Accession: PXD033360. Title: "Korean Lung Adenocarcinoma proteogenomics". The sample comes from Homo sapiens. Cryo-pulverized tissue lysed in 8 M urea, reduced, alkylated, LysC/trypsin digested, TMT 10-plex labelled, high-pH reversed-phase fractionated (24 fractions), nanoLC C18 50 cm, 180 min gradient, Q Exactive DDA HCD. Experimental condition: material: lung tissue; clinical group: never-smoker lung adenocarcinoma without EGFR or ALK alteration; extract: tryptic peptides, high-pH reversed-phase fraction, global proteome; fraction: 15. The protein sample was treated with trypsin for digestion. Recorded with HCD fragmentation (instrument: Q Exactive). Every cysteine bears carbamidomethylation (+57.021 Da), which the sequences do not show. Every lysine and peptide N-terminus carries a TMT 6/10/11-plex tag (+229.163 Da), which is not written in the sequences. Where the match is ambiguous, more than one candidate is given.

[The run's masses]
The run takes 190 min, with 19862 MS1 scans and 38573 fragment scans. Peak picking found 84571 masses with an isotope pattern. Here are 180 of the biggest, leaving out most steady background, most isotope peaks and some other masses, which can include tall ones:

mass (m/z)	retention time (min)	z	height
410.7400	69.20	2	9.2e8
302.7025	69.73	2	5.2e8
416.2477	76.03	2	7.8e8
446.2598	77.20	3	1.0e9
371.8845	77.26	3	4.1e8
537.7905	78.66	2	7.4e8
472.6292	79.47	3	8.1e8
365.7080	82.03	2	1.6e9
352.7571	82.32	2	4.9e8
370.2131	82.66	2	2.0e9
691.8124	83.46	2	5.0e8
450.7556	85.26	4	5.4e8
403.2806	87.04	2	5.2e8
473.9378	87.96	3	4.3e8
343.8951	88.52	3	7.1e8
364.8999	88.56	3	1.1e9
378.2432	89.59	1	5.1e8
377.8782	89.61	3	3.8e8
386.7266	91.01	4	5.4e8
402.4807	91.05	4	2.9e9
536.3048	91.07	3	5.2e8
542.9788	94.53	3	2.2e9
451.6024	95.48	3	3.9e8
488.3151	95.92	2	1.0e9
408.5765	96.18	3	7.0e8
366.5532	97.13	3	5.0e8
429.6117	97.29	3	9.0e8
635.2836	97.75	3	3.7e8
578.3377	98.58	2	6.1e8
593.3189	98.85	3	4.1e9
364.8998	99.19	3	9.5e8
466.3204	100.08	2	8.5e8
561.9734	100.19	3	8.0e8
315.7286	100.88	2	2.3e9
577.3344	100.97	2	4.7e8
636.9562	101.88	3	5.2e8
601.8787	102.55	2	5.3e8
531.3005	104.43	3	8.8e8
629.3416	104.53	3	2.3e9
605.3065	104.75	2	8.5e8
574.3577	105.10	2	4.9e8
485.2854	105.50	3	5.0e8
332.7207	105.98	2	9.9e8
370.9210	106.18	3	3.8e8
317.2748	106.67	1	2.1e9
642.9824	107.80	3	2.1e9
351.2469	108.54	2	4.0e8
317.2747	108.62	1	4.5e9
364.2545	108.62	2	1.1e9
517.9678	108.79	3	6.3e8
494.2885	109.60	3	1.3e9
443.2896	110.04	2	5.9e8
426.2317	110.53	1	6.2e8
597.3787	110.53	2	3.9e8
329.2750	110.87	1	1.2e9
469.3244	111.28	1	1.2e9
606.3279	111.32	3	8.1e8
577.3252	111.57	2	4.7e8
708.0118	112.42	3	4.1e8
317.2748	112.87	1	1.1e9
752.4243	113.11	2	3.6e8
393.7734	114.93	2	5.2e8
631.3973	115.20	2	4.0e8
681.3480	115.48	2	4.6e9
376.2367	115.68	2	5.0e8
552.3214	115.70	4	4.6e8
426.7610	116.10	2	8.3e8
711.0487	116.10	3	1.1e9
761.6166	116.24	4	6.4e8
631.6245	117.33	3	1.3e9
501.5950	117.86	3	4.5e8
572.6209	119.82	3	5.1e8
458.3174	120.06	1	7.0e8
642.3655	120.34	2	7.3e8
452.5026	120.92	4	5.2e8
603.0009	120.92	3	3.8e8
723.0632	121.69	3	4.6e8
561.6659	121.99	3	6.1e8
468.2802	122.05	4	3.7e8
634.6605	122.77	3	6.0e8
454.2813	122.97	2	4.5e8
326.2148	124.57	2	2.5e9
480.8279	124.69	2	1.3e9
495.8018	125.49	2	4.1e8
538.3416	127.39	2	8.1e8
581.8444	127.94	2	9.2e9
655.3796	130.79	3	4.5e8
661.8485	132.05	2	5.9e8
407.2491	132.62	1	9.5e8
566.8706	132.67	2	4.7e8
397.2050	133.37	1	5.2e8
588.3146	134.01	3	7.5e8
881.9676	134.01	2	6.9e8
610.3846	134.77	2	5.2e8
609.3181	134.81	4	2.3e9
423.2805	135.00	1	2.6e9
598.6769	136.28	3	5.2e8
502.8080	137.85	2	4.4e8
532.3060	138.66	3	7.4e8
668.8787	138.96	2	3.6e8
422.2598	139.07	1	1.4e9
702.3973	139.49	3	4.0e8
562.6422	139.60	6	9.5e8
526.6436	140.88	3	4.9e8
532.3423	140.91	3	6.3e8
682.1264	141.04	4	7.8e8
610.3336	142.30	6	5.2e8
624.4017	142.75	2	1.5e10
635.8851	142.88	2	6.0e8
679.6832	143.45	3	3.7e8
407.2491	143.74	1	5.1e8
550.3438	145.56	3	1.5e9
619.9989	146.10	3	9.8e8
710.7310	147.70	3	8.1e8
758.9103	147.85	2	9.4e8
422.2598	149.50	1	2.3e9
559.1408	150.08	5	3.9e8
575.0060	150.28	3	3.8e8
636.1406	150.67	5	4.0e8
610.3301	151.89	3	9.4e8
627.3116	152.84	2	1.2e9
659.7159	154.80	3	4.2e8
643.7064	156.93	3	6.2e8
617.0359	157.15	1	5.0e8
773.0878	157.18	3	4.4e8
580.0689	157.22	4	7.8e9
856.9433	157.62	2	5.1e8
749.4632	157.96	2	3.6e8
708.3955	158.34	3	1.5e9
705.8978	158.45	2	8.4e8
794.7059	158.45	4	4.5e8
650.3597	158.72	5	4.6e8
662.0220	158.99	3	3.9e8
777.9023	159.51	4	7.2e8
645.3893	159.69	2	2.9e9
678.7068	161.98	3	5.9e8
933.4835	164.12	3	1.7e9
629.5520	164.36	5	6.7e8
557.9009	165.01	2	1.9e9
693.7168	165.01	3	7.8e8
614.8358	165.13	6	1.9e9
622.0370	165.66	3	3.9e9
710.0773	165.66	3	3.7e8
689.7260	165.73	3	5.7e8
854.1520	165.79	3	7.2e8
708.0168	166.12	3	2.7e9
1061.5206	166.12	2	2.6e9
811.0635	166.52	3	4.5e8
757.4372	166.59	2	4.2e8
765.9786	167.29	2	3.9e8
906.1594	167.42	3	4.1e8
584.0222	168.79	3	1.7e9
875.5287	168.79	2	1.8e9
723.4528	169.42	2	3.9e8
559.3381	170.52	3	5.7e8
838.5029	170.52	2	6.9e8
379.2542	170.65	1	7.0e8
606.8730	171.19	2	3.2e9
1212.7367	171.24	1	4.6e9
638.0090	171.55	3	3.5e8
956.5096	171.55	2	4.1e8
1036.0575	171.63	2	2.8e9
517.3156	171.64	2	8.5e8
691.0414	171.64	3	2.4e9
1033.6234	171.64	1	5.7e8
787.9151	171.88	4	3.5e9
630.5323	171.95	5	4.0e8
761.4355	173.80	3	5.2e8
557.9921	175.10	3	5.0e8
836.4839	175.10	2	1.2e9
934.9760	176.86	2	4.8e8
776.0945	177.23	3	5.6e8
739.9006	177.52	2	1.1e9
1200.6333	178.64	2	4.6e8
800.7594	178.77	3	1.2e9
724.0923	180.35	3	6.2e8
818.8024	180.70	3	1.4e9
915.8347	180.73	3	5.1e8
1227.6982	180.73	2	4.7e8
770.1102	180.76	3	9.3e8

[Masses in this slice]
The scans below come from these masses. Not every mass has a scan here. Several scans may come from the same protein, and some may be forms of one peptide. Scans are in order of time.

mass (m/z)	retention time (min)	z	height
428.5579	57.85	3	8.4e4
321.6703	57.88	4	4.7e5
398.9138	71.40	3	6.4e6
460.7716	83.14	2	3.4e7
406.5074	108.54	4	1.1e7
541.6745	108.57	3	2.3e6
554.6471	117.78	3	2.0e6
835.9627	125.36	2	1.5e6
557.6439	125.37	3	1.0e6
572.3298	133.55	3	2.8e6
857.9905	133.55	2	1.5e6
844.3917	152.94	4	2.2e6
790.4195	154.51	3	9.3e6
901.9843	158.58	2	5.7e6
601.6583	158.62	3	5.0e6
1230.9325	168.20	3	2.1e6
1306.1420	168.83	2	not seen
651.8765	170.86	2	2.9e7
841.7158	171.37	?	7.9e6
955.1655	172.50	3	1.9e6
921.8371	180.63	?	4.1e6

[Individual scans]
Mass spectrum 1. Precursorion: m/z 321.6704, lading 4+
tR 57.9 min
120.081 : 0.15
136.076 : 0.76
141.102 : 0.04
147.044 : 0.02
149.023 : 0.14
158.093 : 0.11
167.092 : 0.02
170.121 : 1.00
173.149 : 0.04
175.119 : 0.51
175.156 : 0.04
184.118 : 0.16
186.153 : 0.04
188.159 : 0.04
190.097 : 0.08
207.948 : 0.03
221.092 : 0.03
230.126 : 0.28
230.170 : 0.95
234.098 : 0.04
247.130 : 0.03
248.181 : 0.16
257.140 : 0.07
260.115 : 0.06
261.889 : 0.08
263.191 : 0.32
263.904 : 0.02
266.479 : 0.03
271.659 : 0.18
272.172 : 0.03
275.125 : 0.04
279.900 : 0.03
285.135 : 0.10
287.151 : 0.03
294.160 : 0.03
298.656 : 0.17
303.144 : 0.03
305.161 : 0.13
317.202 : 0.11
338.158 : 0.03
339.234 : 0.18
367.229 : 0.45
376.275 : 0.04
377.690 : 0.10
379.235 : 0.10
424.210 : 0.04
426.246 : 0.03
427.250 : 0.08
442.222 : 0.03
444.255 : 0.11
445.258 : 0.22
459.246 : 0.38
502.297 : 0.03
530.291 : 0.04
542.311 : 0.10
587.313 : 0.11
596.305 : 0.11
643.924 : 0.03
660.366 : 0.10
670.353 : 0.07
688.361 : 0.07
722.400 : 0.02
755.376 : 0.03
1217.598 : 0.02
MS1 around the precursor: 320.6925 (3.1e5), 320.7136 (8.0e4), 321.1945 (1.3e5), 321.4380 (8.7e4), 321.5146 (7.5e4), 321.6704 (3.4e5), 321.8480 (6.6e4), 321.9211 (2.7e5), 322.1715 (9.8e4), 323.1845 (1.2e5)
Leading candidate: HYGTHHFR
ID confidence: high, 99%
From: Transducin beta-like protein 3 (TBL3, Q12788)
Peak labels: 230.17 is intact tag, 136.08 is imm Y, 175.12 is y1, 367.23 is b1, 459.25 is y3, 230.13 is y3^2+, 339.23 is a1, 298.66 is y4^2+, 184.12 is b1^2+, 120.08 is imm F, 305.16 is y2-17, 587.31 is b3, 596.31 is y4, 158.09 is y1-17, 377.69 is y6^2+, 285.14 is internal HF, 660.37 is a4, 670.35 is b4-18, 257.14 is internal HF-28, 688.36 is b4, 275.13 is internal HH, 530.29 is b2, 294.16 is b3^2+, 247.13 is internal HH-28, 502.30 is a2, 442.22 is y3-17, 221.09 is internal YG

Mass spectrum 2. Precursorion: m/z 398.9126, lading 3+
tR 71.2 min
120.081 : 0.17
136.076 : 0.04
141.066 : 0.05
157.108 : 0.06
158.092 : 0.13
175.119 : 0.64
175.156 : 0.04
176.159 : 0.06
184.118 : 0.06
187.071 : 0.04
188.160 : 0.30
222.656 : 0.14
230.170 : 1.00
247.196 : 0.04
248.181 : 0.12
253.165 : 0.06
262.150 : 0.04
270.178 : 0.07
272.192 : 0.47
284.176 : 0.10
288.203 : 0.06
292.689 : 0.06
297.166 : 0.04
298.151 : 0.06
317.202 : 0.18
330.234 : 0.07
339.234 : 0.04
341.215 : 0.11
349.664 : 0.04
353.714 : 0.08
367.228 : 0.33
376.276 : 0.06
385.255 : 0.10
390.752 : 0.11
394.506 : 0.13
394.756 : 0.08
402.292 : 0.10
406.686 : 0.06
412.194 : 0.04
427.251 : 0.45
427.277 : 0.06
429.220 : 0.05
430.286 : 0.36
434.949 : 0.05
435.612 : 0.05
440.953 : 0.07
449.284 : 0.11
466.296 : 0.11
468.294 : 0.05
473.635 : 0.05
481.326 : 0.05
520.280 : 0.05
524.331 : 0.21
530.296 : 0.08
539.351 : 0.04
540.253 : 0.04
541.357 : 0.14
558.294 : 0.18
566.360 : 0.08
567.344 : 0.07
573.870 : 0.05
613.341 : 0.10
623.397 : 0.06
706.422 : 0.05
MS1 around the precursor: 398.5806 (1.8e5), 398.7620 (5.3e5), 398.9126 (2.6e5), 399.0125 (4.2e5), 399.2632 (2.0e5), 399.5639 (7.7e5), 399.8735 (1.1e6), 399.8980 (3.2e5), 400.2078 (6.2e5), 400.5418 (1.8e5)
Leading candidate: HVVGEIRR
ID confidence: fairly high, 85%
From: Galactokinase (GALK1, P51570)
Peak labels: 230.17 is intact tag, 175.12 is y1, 367.23 is b1, 222.66 is y3^2+, 158.09 is y1-17, 466.30 is b2, 613.34 is y5-17, 157.11 is y1-18, 427.28 is y3-17, 184.12 is b1^2+, 339.23 is a1

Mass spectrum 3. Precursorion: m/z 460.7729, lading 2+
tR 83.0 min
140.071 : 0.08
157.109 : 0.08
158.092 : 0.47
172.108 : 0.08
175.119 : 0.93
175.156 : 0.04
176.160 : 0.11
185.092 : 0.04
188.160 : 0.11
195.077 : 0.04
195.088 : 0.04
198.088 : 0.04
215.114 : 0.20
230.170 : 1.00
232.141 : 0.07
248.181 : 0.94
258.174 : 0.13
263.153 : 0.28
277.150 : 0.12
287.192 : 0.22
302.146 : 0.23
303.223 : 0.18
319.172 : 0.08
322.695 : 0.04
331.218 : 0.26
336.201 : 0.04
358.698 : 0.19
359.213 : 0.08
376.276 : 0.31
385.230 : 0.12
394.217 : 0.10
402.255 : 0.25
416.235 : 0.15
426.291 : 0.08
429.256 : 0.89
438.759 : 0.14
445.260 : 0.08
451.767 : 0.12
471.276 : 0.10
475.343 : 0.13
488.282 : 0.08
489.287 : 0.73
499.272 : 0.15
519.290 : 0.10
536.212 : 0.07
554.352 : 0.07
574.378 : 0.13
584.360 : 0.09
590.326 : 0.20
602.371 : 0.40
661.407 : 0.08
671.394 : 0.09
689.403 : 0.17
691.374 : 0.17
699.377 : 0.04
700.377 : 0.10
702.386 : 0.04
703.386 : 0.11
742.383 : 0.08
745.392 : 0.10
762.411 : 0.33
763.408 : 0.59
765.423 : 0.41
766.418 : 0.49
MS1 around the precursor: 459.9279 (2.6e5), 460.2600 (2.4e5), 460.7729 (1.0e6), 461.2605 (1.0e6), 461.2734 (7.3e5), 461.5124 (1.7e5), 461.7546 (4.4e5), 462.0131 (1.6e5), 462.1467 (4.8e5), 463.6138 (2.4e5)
Leading candidate: TASLSGR
ID confidence: high, 98%
From: Ethylmalonyl-CoA decarboxylase (ECHDC1, Q9NTX5)
Peak labels: 230.17 is intact tag, 175.12 is y1, 489.29 is b3, 158.09 is y1-17, 602.37 is b4, 331.22 is b1, 402.26 is b2, 302.15 is y3-17, 215.11 is y2-17, 590.33 is y6, 303.22 is a1, 689.40 is b5, 574.38 is a4, 451.77 is precursor-18^2+, 471.28 is b3-18, 519.29 is y5, 584.36 is b4-18, 671.39 is b5-18, 157.11 is y1-18, 661.41 is a5, 319.17 is y3, 232.14 is y2

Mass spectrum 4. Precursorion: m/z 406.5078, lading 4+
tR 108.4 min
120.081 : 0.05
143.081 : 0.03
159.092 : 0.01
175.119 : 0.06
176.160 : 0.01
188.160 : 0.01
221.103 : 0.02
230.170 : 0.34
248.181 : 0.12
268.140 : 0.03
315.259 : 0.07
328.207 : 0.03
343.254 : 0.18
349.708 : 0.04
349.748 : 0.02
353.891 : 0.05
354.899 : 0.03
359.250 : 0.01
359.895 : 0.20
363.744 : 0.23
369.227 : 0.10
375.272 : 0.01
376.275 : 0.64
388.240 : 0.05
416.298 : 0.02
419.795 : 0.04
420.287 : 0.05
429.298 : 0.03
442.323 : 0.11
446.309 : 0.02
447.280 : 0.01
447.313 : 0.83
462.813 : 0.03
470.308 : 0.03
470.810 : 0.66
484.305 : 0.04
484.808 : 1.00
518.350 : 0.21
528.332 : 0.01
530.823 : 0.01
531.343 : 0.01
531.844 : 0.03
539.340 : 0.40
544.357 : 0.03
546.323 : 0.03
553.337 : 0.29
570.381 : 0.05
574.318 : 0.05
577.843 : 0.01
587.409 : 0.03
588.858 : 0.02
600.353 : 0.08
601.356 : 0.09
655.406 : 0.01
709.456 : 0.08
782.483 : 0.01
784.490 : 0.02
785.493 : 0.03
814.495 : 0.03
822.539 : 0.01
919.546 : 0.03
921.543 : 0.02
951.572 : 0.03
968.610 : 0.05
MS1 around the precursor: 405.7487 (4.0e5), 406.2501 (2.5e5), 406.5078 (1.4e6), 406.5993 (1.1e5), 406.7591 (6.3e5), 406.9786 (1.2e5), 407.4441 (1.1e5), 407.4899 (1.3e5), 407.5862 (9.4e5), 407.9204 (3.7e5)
Leading candidate: LVQRLEHAAK
ID confidence: high, 99%
From: Talin-1 (TLN1, Q9Y490)
Peak labels: 484.81 is b6^2+, 447.31 is y2, 376.28 is y1, 230.17 is intact tag, 553.34 is b7^2+, 363.74 is b4^2+, 518.35 is y3, 343.25 is b1, 442.32 is b2, 369.23 is b7^3+, 709.46 is b4-17, 315.26 is a1, 420.29 is b5^2+, 968.61 is b6, 570.38 is b3, 328.21 is y4^2+, 143.08 is internal AA, 588.86 is b8^2+, 822.54 is b5-17, 655.41 is y4, 359.25 is y1-17

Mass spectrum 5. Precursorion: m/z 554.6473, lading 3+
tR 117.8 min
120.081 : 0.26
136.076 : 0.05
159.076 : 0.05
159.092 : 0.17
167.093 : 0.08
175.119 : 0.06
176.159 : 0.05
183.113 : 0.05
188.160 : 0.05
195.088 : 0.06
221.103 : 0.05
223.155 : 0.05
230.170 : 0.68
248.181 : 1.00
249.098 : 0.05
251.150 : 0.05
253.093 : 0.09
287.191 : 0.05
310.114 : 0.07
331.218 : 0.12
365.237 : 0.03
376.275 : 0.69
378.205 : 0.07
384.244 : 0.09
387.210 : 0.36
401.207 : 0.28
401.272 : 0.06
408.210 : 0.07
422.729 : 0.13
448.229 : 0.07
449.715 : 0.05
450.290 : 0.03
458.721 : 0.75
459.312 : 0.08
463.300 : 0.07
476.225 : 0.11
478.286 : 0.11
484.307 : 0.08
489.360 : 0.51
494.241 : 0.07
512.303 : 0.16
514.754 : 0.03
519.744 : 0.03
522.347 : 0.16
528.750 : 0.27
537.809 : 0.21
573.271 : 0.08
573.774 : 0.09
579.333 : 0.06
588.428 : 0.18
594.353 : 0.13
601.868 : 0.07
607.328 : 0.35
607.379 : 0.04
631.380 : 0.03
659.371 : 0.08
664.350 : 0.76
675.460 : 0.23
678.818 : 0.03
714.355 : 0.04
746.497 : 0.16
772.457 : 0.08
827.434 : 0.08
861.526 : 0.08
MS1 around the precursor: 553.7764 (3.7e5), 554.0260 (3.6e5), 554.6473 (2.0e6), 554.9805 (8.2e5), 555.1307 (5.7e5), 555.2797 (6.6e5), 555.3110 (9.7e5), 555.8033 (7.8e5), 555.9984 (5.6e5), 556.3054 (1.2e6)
Leading candidate: TFEGHDASVLK
ID confidence: high, 99%
From: Transducin beta-like protein 3 (TBL3, Q12788)
Peak labels: 664.35 is b4, 458.72 is b6^2+, 376.28 is y1, 230.17 is intact tag, 489.36 is y2, 607.33 is b3, 401.21 is b5^2+, 528.75 is b8-18^2+, 120.08 is imm F, 675.46 is y4, 588.43 is y3, 746.50 is y5, 331.22 is b1, 478.29 is b2, 253.09 is internal HD, 861.53 is y6, 167.09 is internal GH-28, 494.24 is b7^2+, 310.11 is internal GHD, 195.09 is internal GH, 579.33 is a3, 449.72 is b6-18^2+, 159.08 is internal AS, 450.29 is a2, 365.24 is y5-17^2+

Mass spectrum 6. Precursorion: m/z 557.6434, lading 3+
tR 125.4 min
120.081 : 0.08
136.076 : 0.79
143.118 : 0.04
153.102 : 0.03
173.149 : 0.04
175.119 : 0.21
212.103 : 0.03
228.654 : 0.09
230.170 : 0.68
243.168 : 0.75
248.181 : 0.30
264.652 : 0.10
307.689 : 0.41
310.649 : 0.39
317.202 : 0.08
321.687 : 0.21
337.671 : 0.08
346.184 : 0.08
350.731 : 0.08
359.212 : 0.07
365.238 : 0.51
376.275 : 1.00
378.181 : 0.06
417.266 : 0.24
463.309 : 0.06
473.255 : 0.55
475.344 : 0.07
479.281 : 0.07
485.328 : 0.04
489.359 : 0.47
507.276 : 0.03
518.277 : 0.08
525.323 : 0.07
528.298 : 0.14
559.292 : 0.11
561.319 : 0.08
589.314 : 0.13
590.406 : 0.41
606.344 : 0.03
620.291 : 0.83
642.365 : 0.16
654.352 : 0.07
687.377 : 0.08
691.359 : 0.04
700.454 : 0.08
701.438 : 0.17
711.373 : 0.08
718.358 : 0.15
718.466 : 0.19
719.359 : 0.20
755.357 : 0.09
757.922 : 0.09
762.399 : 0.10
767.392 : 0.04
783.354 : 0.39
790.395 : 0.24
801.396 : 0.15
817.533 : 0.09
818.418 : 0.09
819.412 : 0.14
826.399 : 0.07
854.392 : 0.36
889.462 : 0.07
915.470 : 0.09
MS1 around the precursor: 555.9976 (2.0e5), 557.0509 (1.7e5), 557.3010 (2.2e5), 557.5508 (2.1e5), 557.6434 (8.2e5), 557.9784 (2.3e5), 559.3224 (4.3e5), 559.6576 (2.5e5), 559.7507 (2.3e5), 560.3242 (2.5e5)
Leading candidate: ENM[+15.9949]YAVQTLK
ID confidence: high, 99%
From: Epsin-1 (EPN1, Q9Y6I3)
Peak labels: 376.28 is y1, 620.29 is b3, 136.08 is imm Y, 230.17 is intact tag, 473.26 is b2, 489.36 is y2, 590.41 is y3, 783.35 is b4, 854.39 is b5, 790.40 is b5-64, 719.36 is b4-64, 718.47 is y4, 701.44 is y4-17, 755.36 is a4, 817.53 is y5, 350.73 is y4-18^2+, 700.45 is y4-18, 826.40 is a5, 359.21 is b1, 889.46 is b6-64

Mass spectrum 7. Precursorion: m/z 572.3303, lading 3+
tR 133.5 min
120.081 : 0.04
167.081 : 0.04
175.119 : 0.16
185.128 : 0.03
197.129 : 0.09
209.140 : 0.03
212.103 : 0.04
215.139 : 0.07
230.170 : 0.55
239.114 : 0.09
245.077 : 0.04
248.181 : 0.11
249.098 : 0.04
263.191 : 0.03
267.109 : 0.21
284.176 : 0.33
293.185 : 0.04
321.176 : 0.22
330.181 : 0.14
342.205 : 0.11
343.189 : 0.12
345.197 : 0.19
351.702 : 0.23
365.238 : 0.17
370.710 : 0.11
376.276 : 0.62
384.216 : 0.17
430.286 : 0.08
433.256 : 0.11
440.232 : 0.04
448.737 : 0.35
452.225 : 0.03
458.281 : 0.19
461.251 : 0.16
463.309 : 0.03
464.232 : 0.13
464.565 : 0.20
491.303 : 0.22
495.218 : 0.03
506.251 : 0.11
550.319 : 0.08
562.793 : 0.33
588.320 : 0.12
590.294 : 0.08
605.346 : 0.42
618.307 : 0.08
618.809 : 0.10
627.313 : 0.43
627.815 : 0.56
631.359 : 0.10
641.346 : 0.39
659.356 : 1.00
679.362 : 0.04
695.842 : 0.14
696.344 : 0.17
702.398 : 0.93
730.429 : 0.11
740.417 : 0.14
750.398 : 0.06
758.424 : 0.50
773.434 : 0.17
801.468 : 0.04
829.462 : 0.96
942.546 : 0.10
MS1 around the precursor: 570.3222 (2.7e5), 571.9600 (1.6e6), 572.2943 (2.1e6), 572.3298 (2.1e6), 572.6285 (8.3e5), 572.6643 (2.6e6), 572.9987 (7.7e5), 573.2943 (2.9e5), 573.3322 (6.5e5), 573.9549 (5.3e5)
Leading candidate: DINSVAIAPNDK
ID confidence: high, 99%
From: Transducin beta-like protein 3 (TBL3, Q12788)
Peak labels: 659.36 is b4, 829.46 is b6, 702.40 is y4, 376.28 is y1, 230.17 is intact tag, 758.42 is b5, 605.35 is y3, 641.35 is b4-18, 351.70 is y4^2+, 491.30 is y2, 345.20 is b1, 458.28 is b2, 773.43 is y5, 740.42 is b5-18, 588.32 is y3-17, 343.19 is y4-17^2+, 730.43 is a5, 631.36 is a4, 942.55 is b7, 430.29 is a2, 801.47 is a6, 212.10 is internal PN, 185.13 is internal AI

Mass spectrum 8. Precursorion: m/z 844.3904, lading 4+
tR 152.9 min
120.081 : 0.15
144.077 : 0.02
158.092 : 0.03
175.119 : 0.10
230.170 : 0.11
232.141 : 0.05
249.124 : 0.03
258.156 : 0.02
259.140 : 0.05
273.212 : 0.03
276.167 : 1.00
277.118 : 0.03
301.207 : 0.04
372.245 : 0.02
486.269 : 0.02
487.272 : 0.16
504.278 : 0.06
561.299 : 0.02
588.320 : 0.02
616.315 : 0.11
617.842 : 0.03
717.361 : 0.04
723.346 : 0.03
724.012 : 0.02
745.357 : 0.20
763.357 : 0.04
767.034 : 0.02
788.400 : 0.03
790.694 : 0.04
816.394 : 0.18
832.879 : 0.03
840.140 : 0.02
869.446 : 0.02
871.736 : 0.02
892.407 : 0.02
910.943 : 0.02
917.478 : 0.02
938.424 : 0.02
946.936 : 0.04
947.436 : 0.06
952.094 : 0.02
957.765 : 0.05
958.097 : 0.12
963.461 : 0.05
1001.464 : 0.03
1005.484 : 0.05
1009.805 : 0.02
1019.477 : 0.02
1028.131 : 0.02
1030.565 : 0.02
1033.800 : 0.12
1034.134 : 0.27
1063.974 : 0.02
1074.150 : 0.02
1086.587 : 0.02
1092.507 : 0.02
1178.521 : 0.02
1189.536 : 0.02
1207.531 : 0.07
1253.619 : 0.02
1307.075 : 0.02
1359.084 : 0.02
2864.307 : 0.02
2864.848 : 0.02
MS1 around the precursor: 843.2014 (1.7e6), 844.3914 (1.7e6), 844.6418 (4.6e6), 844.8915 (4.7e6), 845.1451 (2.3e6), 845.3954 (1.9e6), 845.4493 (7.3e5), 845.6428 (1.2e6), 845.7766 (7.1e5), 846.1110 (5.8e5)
Leading candidate: AADEEAFEDNSEEYIRRDLEGSDIDTR
ID confidence: high, 99%
From: Exportin-2 (CSE1L, P55060)
Peak labels: 276.17 is y2, 1034.13 is b25^3+ isotope, 745.36 is b5, 816.39 is b6, 487.27 is b3, 120.08 is imm F, 1033.80 is b25^3+, 958.10 is b23^3+ isotope, 616.32 is b4, 230.17 is intact tag, 175.12 is y1, 1207.53 is b9, 504.28 is y4, 957.77 is b23^3+, 963.46 is b7, 1005.48 is y9, 259.14 is y2-17, 717.36 is a5, 763.36 is y7, 301.21 is b1, 790.69 is b18^3+, 273.21 is a1, 158.09 is y1-17, 788.40 is a6, 277.12 is internal FE, 249.12 is internal FE-28, 723.35 is y18^3+, 1092.51 is b8, 258.16 is y2-18, 372.25 is b2, 486.27 is y4-18, 588.32 is a4, 840.14 is precursor-17^4+, 892.41 is y8, 910.94 is y15-17^2+

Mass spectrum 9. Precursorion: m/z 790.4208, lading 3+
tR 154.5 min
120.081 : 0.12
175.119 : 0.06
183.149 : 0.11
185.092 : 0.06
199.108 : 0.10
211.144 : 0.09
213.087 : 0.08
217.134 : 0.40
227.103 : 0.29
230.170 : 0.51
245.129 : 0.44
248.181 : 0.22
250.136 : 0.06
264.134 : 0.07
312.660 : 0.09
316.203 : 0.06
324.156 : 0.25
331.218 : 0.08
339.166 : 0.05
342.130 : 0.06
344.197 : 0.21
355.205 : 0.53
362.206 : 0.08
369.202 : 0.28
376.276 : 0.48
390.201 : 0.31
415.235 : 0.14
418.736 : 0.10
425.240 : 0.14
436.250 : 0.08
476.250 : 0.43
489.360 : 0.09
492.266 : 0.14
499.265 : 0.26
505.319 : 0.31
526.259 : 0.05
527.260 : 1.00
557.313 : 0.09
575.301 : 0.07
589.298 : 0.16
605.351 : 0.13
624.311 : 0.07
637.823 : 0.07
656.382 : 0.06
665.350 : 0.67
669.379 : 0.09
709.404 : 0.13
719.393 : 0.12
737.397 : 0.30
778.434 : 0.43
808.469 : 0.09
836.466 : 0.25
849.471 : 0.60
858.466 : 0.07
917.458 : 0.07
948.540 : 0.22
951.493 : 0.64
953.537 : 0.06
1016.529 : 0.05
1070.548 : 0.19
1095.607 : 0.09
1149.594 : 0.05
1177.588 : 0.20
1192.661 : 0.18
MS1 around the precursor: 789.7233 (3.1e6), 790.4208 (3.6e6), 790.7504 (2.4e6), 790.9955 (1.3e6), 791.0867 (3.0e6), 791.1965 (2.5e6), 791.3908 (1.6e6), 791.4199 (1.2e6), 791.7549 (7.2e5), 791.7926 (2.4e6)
Leading candidate: CHPLVDPEPFVALCEK
ID confidence: high, 99%
From: von Willebrand factor (VWF, P04275)
Peak labels: 527.26 is b2, 665.35 is y3, 951.49 is b6, 849.47 is y5, 230.17 is intact tag, 376.28 is y1, 245.13 is internal PF, 778.43 is y4, 476.25 is b6^2+, 217.13 is internal PF-28, 390.20 is b1, 505.32 is y2, 737.40 is b4, 227.10 is internal PE, 369.20 is b4^2+, 499.27 is a2, 836.47 is b5, 324.16 is internal PEP, 948.54 is y6, 344.20 is internal PFV, 1177.59 is b8, 1192.66 is y8, 589.30 is b8^2+, 425.24 is y5^2+, 415.24 is internal PFVA, 709.40 is a4, 120.08 is imm F, 719.39 is b4-18, 183.15 is internal PL-28, 199.11 is internal PE-28, 418.74 is b5^2+, 211.14 is internal PL, 312.66 is b3^2+, 1095.61 is y7, 808.47 is a5, 213.09 is internal DP, 362.21 is a1, 637.82 is b9^2+, 624.31 is b3, 264.13 is b2^2+, 185.09 is internal DP-28, 342.13 is internal DPE, 1149.59 is a8

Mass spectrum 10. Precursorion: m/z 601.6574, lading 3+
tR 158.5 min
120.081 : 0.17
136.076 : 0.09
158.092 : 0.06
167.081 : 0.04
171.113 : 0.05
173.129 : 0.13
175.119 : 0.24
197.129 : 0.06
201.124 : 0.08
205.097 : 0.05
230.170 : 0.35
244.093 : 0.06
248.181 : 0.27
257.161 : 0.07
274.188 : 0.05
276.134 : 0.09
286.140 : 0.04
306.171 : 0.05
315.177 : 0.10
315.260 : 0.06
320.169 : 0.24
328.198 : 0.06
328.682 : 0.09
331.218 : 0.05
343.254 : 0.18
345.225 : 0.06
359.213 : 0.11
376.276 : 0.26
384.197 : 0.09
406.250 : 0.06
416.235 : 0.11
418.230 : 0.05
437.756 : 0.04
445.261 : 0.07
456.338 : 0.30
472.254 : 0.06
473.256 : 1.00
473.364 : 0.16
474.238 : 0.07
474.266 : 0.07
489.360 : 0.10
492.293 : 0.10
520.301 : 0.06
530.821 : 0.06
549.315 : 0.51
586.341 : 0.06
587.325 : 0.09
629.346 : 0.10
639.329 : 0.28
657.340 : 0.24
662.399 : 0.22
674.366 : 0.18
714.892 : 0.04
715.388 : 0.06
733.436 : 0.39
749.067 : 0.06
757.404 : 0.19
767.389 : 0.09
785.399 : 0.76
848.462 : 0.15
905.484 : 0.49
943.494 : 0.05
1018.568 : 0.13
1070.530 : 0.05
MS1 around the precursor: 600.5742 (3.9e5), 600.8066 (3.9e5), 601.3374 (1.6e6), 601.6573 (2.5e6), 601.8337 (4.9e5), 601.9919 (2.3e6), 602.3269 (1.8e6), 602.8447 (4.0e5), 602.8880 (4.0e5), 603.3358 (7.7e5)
Leading candidate: EGGPSQIGDALGFAVR
ID confidence: high, 99%
From: von Willebrand factor (VWF, P04275)
Peak labels: 473.26 is b3, 785.40 is b6, 549.32 is y5, 905.48 is y9, 733.44 is y7, 230.17 is intact tag, 639.33 is b5-18, 657.34 is b5, 175.12 is y1, 662.40 is y6, 757.40 is a6, 120.08 is imm F, 848.46 is y8, 1018.57 is y10, 359.21 is b1, 416.24 is b2, 629.35 is a5, 492.29 is y4, 276.13 is internal GFA, 767.39 is b6-18, 445.26 is a3, 257.16 is y2-17, 345.23 is y3, 158.09 is y1-17, 244.09 is internal GDA, 328.20 is y3-17, 205.10 is internal GF, 171.11 is internal IG, 274.19 is y2, 1070.53 is b9, 331.22 is a1, 286.14 is internal IGD

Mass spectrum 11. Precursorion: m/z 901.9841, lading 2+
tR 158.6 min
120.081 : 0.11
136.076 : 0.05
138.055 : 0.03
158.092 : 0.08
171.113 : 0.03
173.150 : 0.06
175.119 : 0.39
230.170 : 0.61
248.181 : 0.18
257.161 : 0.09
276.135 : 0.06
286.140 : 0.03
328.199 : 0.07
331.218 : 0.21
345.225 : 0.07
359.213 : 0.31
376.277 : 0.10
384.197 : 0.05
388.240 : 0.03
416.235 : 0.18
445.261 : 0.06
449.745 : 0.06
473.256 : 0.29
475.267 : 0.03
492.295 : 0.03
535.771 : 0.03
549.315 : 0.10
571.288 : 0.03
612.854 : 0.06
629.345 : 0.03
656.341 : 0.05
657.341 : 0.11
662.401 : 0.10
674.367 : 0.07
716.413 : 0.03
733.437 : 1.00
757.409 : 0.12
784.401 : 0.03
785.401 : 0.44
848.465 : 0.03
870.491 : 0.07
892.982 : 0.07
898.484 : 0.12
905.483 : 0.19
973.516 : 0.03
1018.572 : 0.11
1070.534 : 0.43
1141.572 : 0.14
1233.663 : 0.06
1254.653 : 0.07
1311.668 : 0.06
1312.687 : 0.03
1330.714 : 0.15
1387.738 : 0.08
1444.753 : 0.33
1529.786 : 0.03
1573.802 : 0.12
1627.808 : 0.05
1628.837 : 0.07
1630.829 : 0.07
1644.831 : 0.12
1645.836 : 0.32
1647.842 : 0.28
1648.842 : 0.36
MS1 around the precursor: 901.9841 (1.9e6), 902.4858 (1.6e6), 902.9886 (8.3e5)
Same neutral mass as scan 10, in a different charge state and at about the same time. The peaks in common include that scan's y3, y4, y5, y6, y7, y8, y9 and y10.
Leading candidate: EGGPSQIGDALGFAVR
ID confidence: high, 99%
From: von Willebrand factor (VWF, P04275)
Peak labels: 733.44 is y7, 230.17 is intact tag, 785.40 is b6, 1070.53 is b9, 175.12 is y1, 1444.75 is y15, 359.21 is b1, 473.26 is b3, 331.22 is a1, 905.48 is y9, 416.24 is b2, 1330.71 is y13, 1141.57 is b10, 898.48 is b7, 757.41 is a6, 120.08 is imm F, 657.34 is b5, 1018.57 is y10, 549.32 is y5, 662.40 is y6, 257.16 is y2-17, 1387.74 is y14, 158.09 is y1-17, 1254.65 is b11, 892.98 is precursor-18^2+, 328.20 is y3-17, 1628.84 is b15, 870.49 is a7, 345.23 is y3, 445.26 is a3, 1311.67 is b12, 276.14 is internal GFA, 1233.66 is y12, 629.35 is a5, 492.30 is y4, 1529.79 is b14, 388.24 is a2, 848.47 is y8, 475.27 is y4-17, 286.14 is internal IGD, 716.41 is y7-17, 171.11 is internal IG

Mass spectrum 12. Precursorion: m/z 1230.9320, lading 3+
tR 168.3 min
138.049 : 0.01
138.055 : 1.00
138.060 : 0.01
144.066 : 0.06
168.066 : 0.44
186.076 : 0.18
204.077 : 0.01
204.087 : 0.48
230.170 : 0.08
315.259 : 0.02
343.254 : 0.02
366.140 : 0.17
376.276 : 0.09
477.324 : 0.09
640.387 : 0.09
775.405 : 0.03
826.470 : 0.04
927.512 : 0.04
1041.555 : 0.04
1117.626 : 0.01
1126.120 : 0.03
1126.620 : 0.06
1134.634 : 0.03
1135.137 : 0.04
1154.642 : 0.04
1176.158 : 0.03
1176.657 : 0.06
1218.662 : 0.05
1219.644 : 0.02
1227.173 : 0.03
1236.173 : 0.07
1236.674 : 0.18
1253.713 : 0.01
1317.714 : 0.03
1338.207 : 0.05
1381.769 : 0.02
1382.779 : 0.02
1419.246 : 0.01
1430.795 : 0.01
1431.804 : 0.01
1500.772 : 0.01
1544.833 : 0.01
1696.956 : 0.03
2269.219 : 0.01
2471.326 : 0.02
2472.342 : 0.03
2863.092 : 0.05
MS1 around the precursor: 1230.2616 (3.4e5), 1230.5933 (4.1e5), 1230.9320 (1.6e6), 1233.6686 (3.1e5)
Leading candidate: no confident match

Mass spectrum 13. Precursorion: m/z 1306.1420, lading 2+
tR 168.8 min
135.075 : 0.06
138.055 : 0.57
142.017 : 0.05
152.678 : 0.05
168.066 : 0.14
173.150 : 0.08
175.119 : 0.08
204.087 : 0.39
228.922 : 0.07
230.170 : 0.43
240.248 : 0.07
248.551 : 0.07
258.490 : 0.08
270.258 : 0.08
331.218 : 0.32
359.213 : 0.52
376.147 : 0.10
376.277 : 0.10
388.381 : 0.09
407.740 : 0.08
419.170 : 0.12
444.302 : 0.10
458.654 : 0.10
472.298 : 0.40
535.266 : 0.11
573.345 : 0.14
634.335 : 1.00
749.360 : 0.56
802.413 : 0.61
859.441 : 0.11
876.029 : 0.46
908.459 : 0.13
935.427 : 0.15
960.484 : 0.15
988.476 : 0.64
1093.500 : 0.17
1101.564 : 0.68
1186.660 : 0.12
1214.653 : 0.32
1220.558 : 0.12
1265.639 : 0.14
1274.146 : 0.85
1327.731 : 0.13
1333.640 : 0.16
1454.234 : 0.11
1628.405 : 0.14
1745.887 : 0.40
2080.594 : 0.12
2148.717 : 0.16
Leading candidate: ELTNDGELILTM[+15.9949]TADDVVCTR
ID confidence: high, 99%
From: Cellular retinoic acid-binding protein 2 (CRABP2, P29373)
Peak labels: 634.34 is y5, 1274.15 is precursor-64^2+, 1101.56 is b8, 988.48 is b7, 802.41 is b5, 749.36 is y6, 359.21 is b1, 230.17 is intact tag, 472.30 is b2, 1745.89 is y16-64, 1214.65 is b9, 331.22 is a1, 1333.64 is y12-64, 935.43 is y8, 960.48 is a7, 573.35 is b3, 1327.73 is b10, 1186.66 is a9, 1220.56 is y11-64, 419.17 is y3-17, 859.44 is b6, 535.27 is y4, 444.30 is a2, 175.12 is y1

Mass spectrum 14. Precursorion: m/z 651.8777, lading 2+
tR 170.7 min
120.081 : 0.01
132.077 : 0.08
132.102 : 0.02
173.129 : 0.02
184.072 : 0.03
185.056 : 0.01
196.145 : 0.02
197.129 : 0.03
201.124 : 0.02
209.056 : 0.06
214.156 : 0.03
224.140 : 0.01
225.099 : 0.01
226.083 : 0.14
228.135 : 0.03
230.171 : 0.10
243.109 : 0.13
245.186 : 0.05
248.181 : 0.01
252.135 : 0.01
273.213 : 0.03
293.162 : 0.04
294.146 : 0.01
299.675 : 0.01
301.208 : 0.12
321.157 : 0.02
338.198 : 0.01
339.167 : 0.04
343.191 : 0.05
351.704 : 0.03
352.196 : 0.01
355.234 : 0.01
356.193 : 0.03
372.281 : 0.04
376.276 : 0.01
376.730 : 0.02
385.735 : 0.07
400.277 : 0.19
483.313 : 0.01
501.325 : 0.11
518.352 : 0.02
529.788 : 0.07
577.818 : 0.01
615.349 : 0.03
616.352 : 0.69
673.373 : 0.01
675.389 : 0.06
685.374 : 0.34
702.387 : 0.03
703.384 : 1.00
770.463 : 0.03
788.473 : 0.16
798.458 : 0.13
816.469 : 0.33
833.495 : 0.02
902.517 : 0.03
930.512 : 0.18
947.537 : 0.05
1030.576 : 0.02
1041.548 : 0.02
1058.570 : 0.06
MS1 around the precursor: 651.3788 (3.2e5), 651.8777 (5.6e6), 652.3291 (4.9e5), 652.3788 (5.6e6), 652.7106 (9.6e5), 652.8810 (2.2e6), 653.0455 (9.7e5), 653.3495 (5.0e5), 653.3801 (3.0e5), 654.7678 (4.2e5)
Leading candidate: AVTDSINQLI
ID confidence: high, 99%
From: Talin-1 (TLN1, Q9Y490)
Peak labels: 703.38 is b5, 616.35 is b4, 685.37 is b5-18, 816.47 is b6, 400.28 is b2, 930.51 is b7, 788.47 is a6, 798.46 is b6-18, 243.11 is internal NQ, 301.21 is b1, 501.33 is b3, 230.17 is intact tag, 1058.57 is b8, 675.39 is a5, 245.19 is y2, 372.28 is a2, 228.14 is internal IN, 273.21 is a1, 902.52 is a7, 356.19 is internal INQ, 1041.55 is b8-17, 132.10 is y1, 201.12 is internal VT, 173.13 is internal VT-28, 1030.58 is a8, 355.23 is y3-18, 483.31 is b3-18

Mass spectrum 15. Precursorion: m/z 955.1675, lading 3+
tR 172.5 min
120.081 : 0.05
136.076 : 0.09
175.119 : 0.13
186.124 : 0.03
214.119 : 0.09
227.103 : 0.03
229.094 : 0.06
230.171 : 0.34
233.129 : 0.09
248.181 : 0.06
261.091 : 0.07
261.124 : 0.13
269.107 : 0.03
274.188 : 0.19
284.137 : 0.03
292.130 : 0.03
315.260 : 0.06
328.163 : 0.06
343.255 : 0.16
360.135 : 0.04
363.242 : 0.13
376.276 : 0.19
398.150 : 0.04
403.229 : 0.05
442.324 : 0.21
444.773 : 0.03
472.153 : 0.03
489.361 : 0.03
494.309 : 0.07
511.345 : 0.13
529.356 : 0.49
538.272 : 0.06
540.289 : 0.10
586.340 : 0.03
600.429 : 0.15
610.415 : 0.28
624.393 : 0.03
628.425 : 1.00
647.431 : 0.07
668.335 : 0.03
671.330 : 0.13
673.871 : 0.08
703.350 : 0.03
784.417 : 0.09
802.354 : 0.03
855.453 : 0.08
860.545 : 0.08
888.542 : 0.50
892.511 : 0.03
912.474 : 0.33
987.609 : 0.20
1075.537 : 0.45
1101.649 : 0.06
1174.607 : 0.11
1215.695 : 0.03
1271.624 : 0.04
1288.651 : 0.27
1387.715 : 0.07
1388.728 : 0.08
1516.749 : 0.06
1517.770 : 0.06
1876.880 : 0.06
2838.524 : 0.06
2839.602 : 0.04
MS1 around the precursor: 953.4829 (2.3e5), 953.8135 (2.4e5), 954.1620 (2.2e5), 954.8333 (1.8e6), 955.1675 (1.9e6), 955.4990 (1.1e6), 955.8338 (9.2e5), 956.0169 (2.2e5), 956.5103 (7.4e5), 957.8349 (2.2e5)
Leading candidate: LVSVPYVGGNMEVNVYGAIMHEVR at M+1
ID confidence: high, 99%
From: von Willebrand factor (VWF, P04275)
Peak labels: 628.43 is b4, 888.54 is b6, 529.36 is b3, 1075.54 is y9, 230.17 is intact tag, 912.47 is y8, 610.42 is b4-18, 1288.65 is y11, 442.32 is b2, 987.61 is b7, 274.19 is y2, 343.26 is b1, 600.43 is a4, 671.33 is y5, 175.12 is y1, 261.12 is internal PY, 511.35 is b3-18, 1174.61 is y10, 540.29 is y4, 136.08 is imm Y, 784.42 is y6, 214.12 is internal VN, 233.13 is internal PY-28, 1388.73 is y12 isotope, 855.45 is y7, 860.55 is a6, 1387.72 is y12, 261.09 is internal ME, 315.26 is a1, 229.09 is internal GGN, 1516.75 is y13, 1101.65 is b9, 538.27 is y9^2+, 328.16 is internal VGGN, 403.23 is y3, 360.14 is internal GGNM, 398.15 is internal MHE, 1271.62 is y11-17, 292.13 is internal YGA, 1215.70 is b10, 269.11 is internal MH, 186.12 is internal VN-28

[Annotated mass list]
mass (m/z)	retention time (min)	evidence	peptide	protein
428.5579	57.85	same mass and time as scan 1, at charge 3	HYGTHHFR	TBL3
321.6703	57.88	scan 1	HYGTHHFR	TBL3
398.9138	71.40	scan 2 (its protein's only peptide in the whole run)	HVVGEIRR	GALK1 (rests on one peptide)
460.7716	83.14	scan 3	TASLSGR	ECHDC1
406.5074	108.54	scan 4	LVQRLEHAAK	TLN1
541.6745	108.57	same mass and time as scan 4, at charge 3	LVQRLEHAAK	TLN1
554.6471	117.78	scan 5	TFEGHDASVLK	TBL3
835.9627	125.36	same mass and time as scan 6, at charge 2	ENM[+15.9949]YAVQTLK	EPN1
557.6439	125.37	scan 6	ENM[+15.9949]YAVQTLK	EPN1
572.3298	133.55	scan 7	DINSVAIAPNDK	TBL3
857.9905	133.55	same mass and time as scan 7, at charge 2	DINSVAIAPNDK	TBL3
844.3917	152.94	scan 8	AADEEAFEDNSEEYIRRDLEGSDIDTR	CSE1L
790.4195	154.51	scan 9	CHPLVDPEPFVALCEK	VWF
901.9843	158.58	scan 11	EGGPSQIGDALGFAVR	VWF
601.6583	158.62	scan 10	EGGPSQIGDALGFAVR	VWF
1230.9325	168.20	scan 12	unknown	-
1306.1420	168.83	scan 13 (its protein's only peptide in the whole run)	ELTNDGELILTM[+15.9949]TADDVVCTR	CRABP2 (rests on one peptide)
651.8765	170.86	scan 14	AVTDSINQLI	TLN1
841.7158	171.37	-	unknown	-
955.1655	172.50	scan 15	LVSVPYVGGNMEVNVYGAIMHEVR at M+1	VWF
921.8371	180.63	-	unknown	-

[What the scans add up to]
- Scans 1, 5 and 7: 3 peptides of Transducin beta-like protein 3 (TBL3, Q12788). These scans cover residues 141-148, 481-492 and 558-568 of its 808 residues.
- Scans 4 and 14: 2 peptides of Talin-1 (TLN1, Q9Y490). These scans cover residues 913-922 and 1341-1350 of its 2541 residues.
- Scans 9, 10, 11 and 15: 3 peptides of von Willebrand factor (VWF, P04275). These scans cover residues 237-252, 1764-1779 and 2028-2051 of its 2813 residues.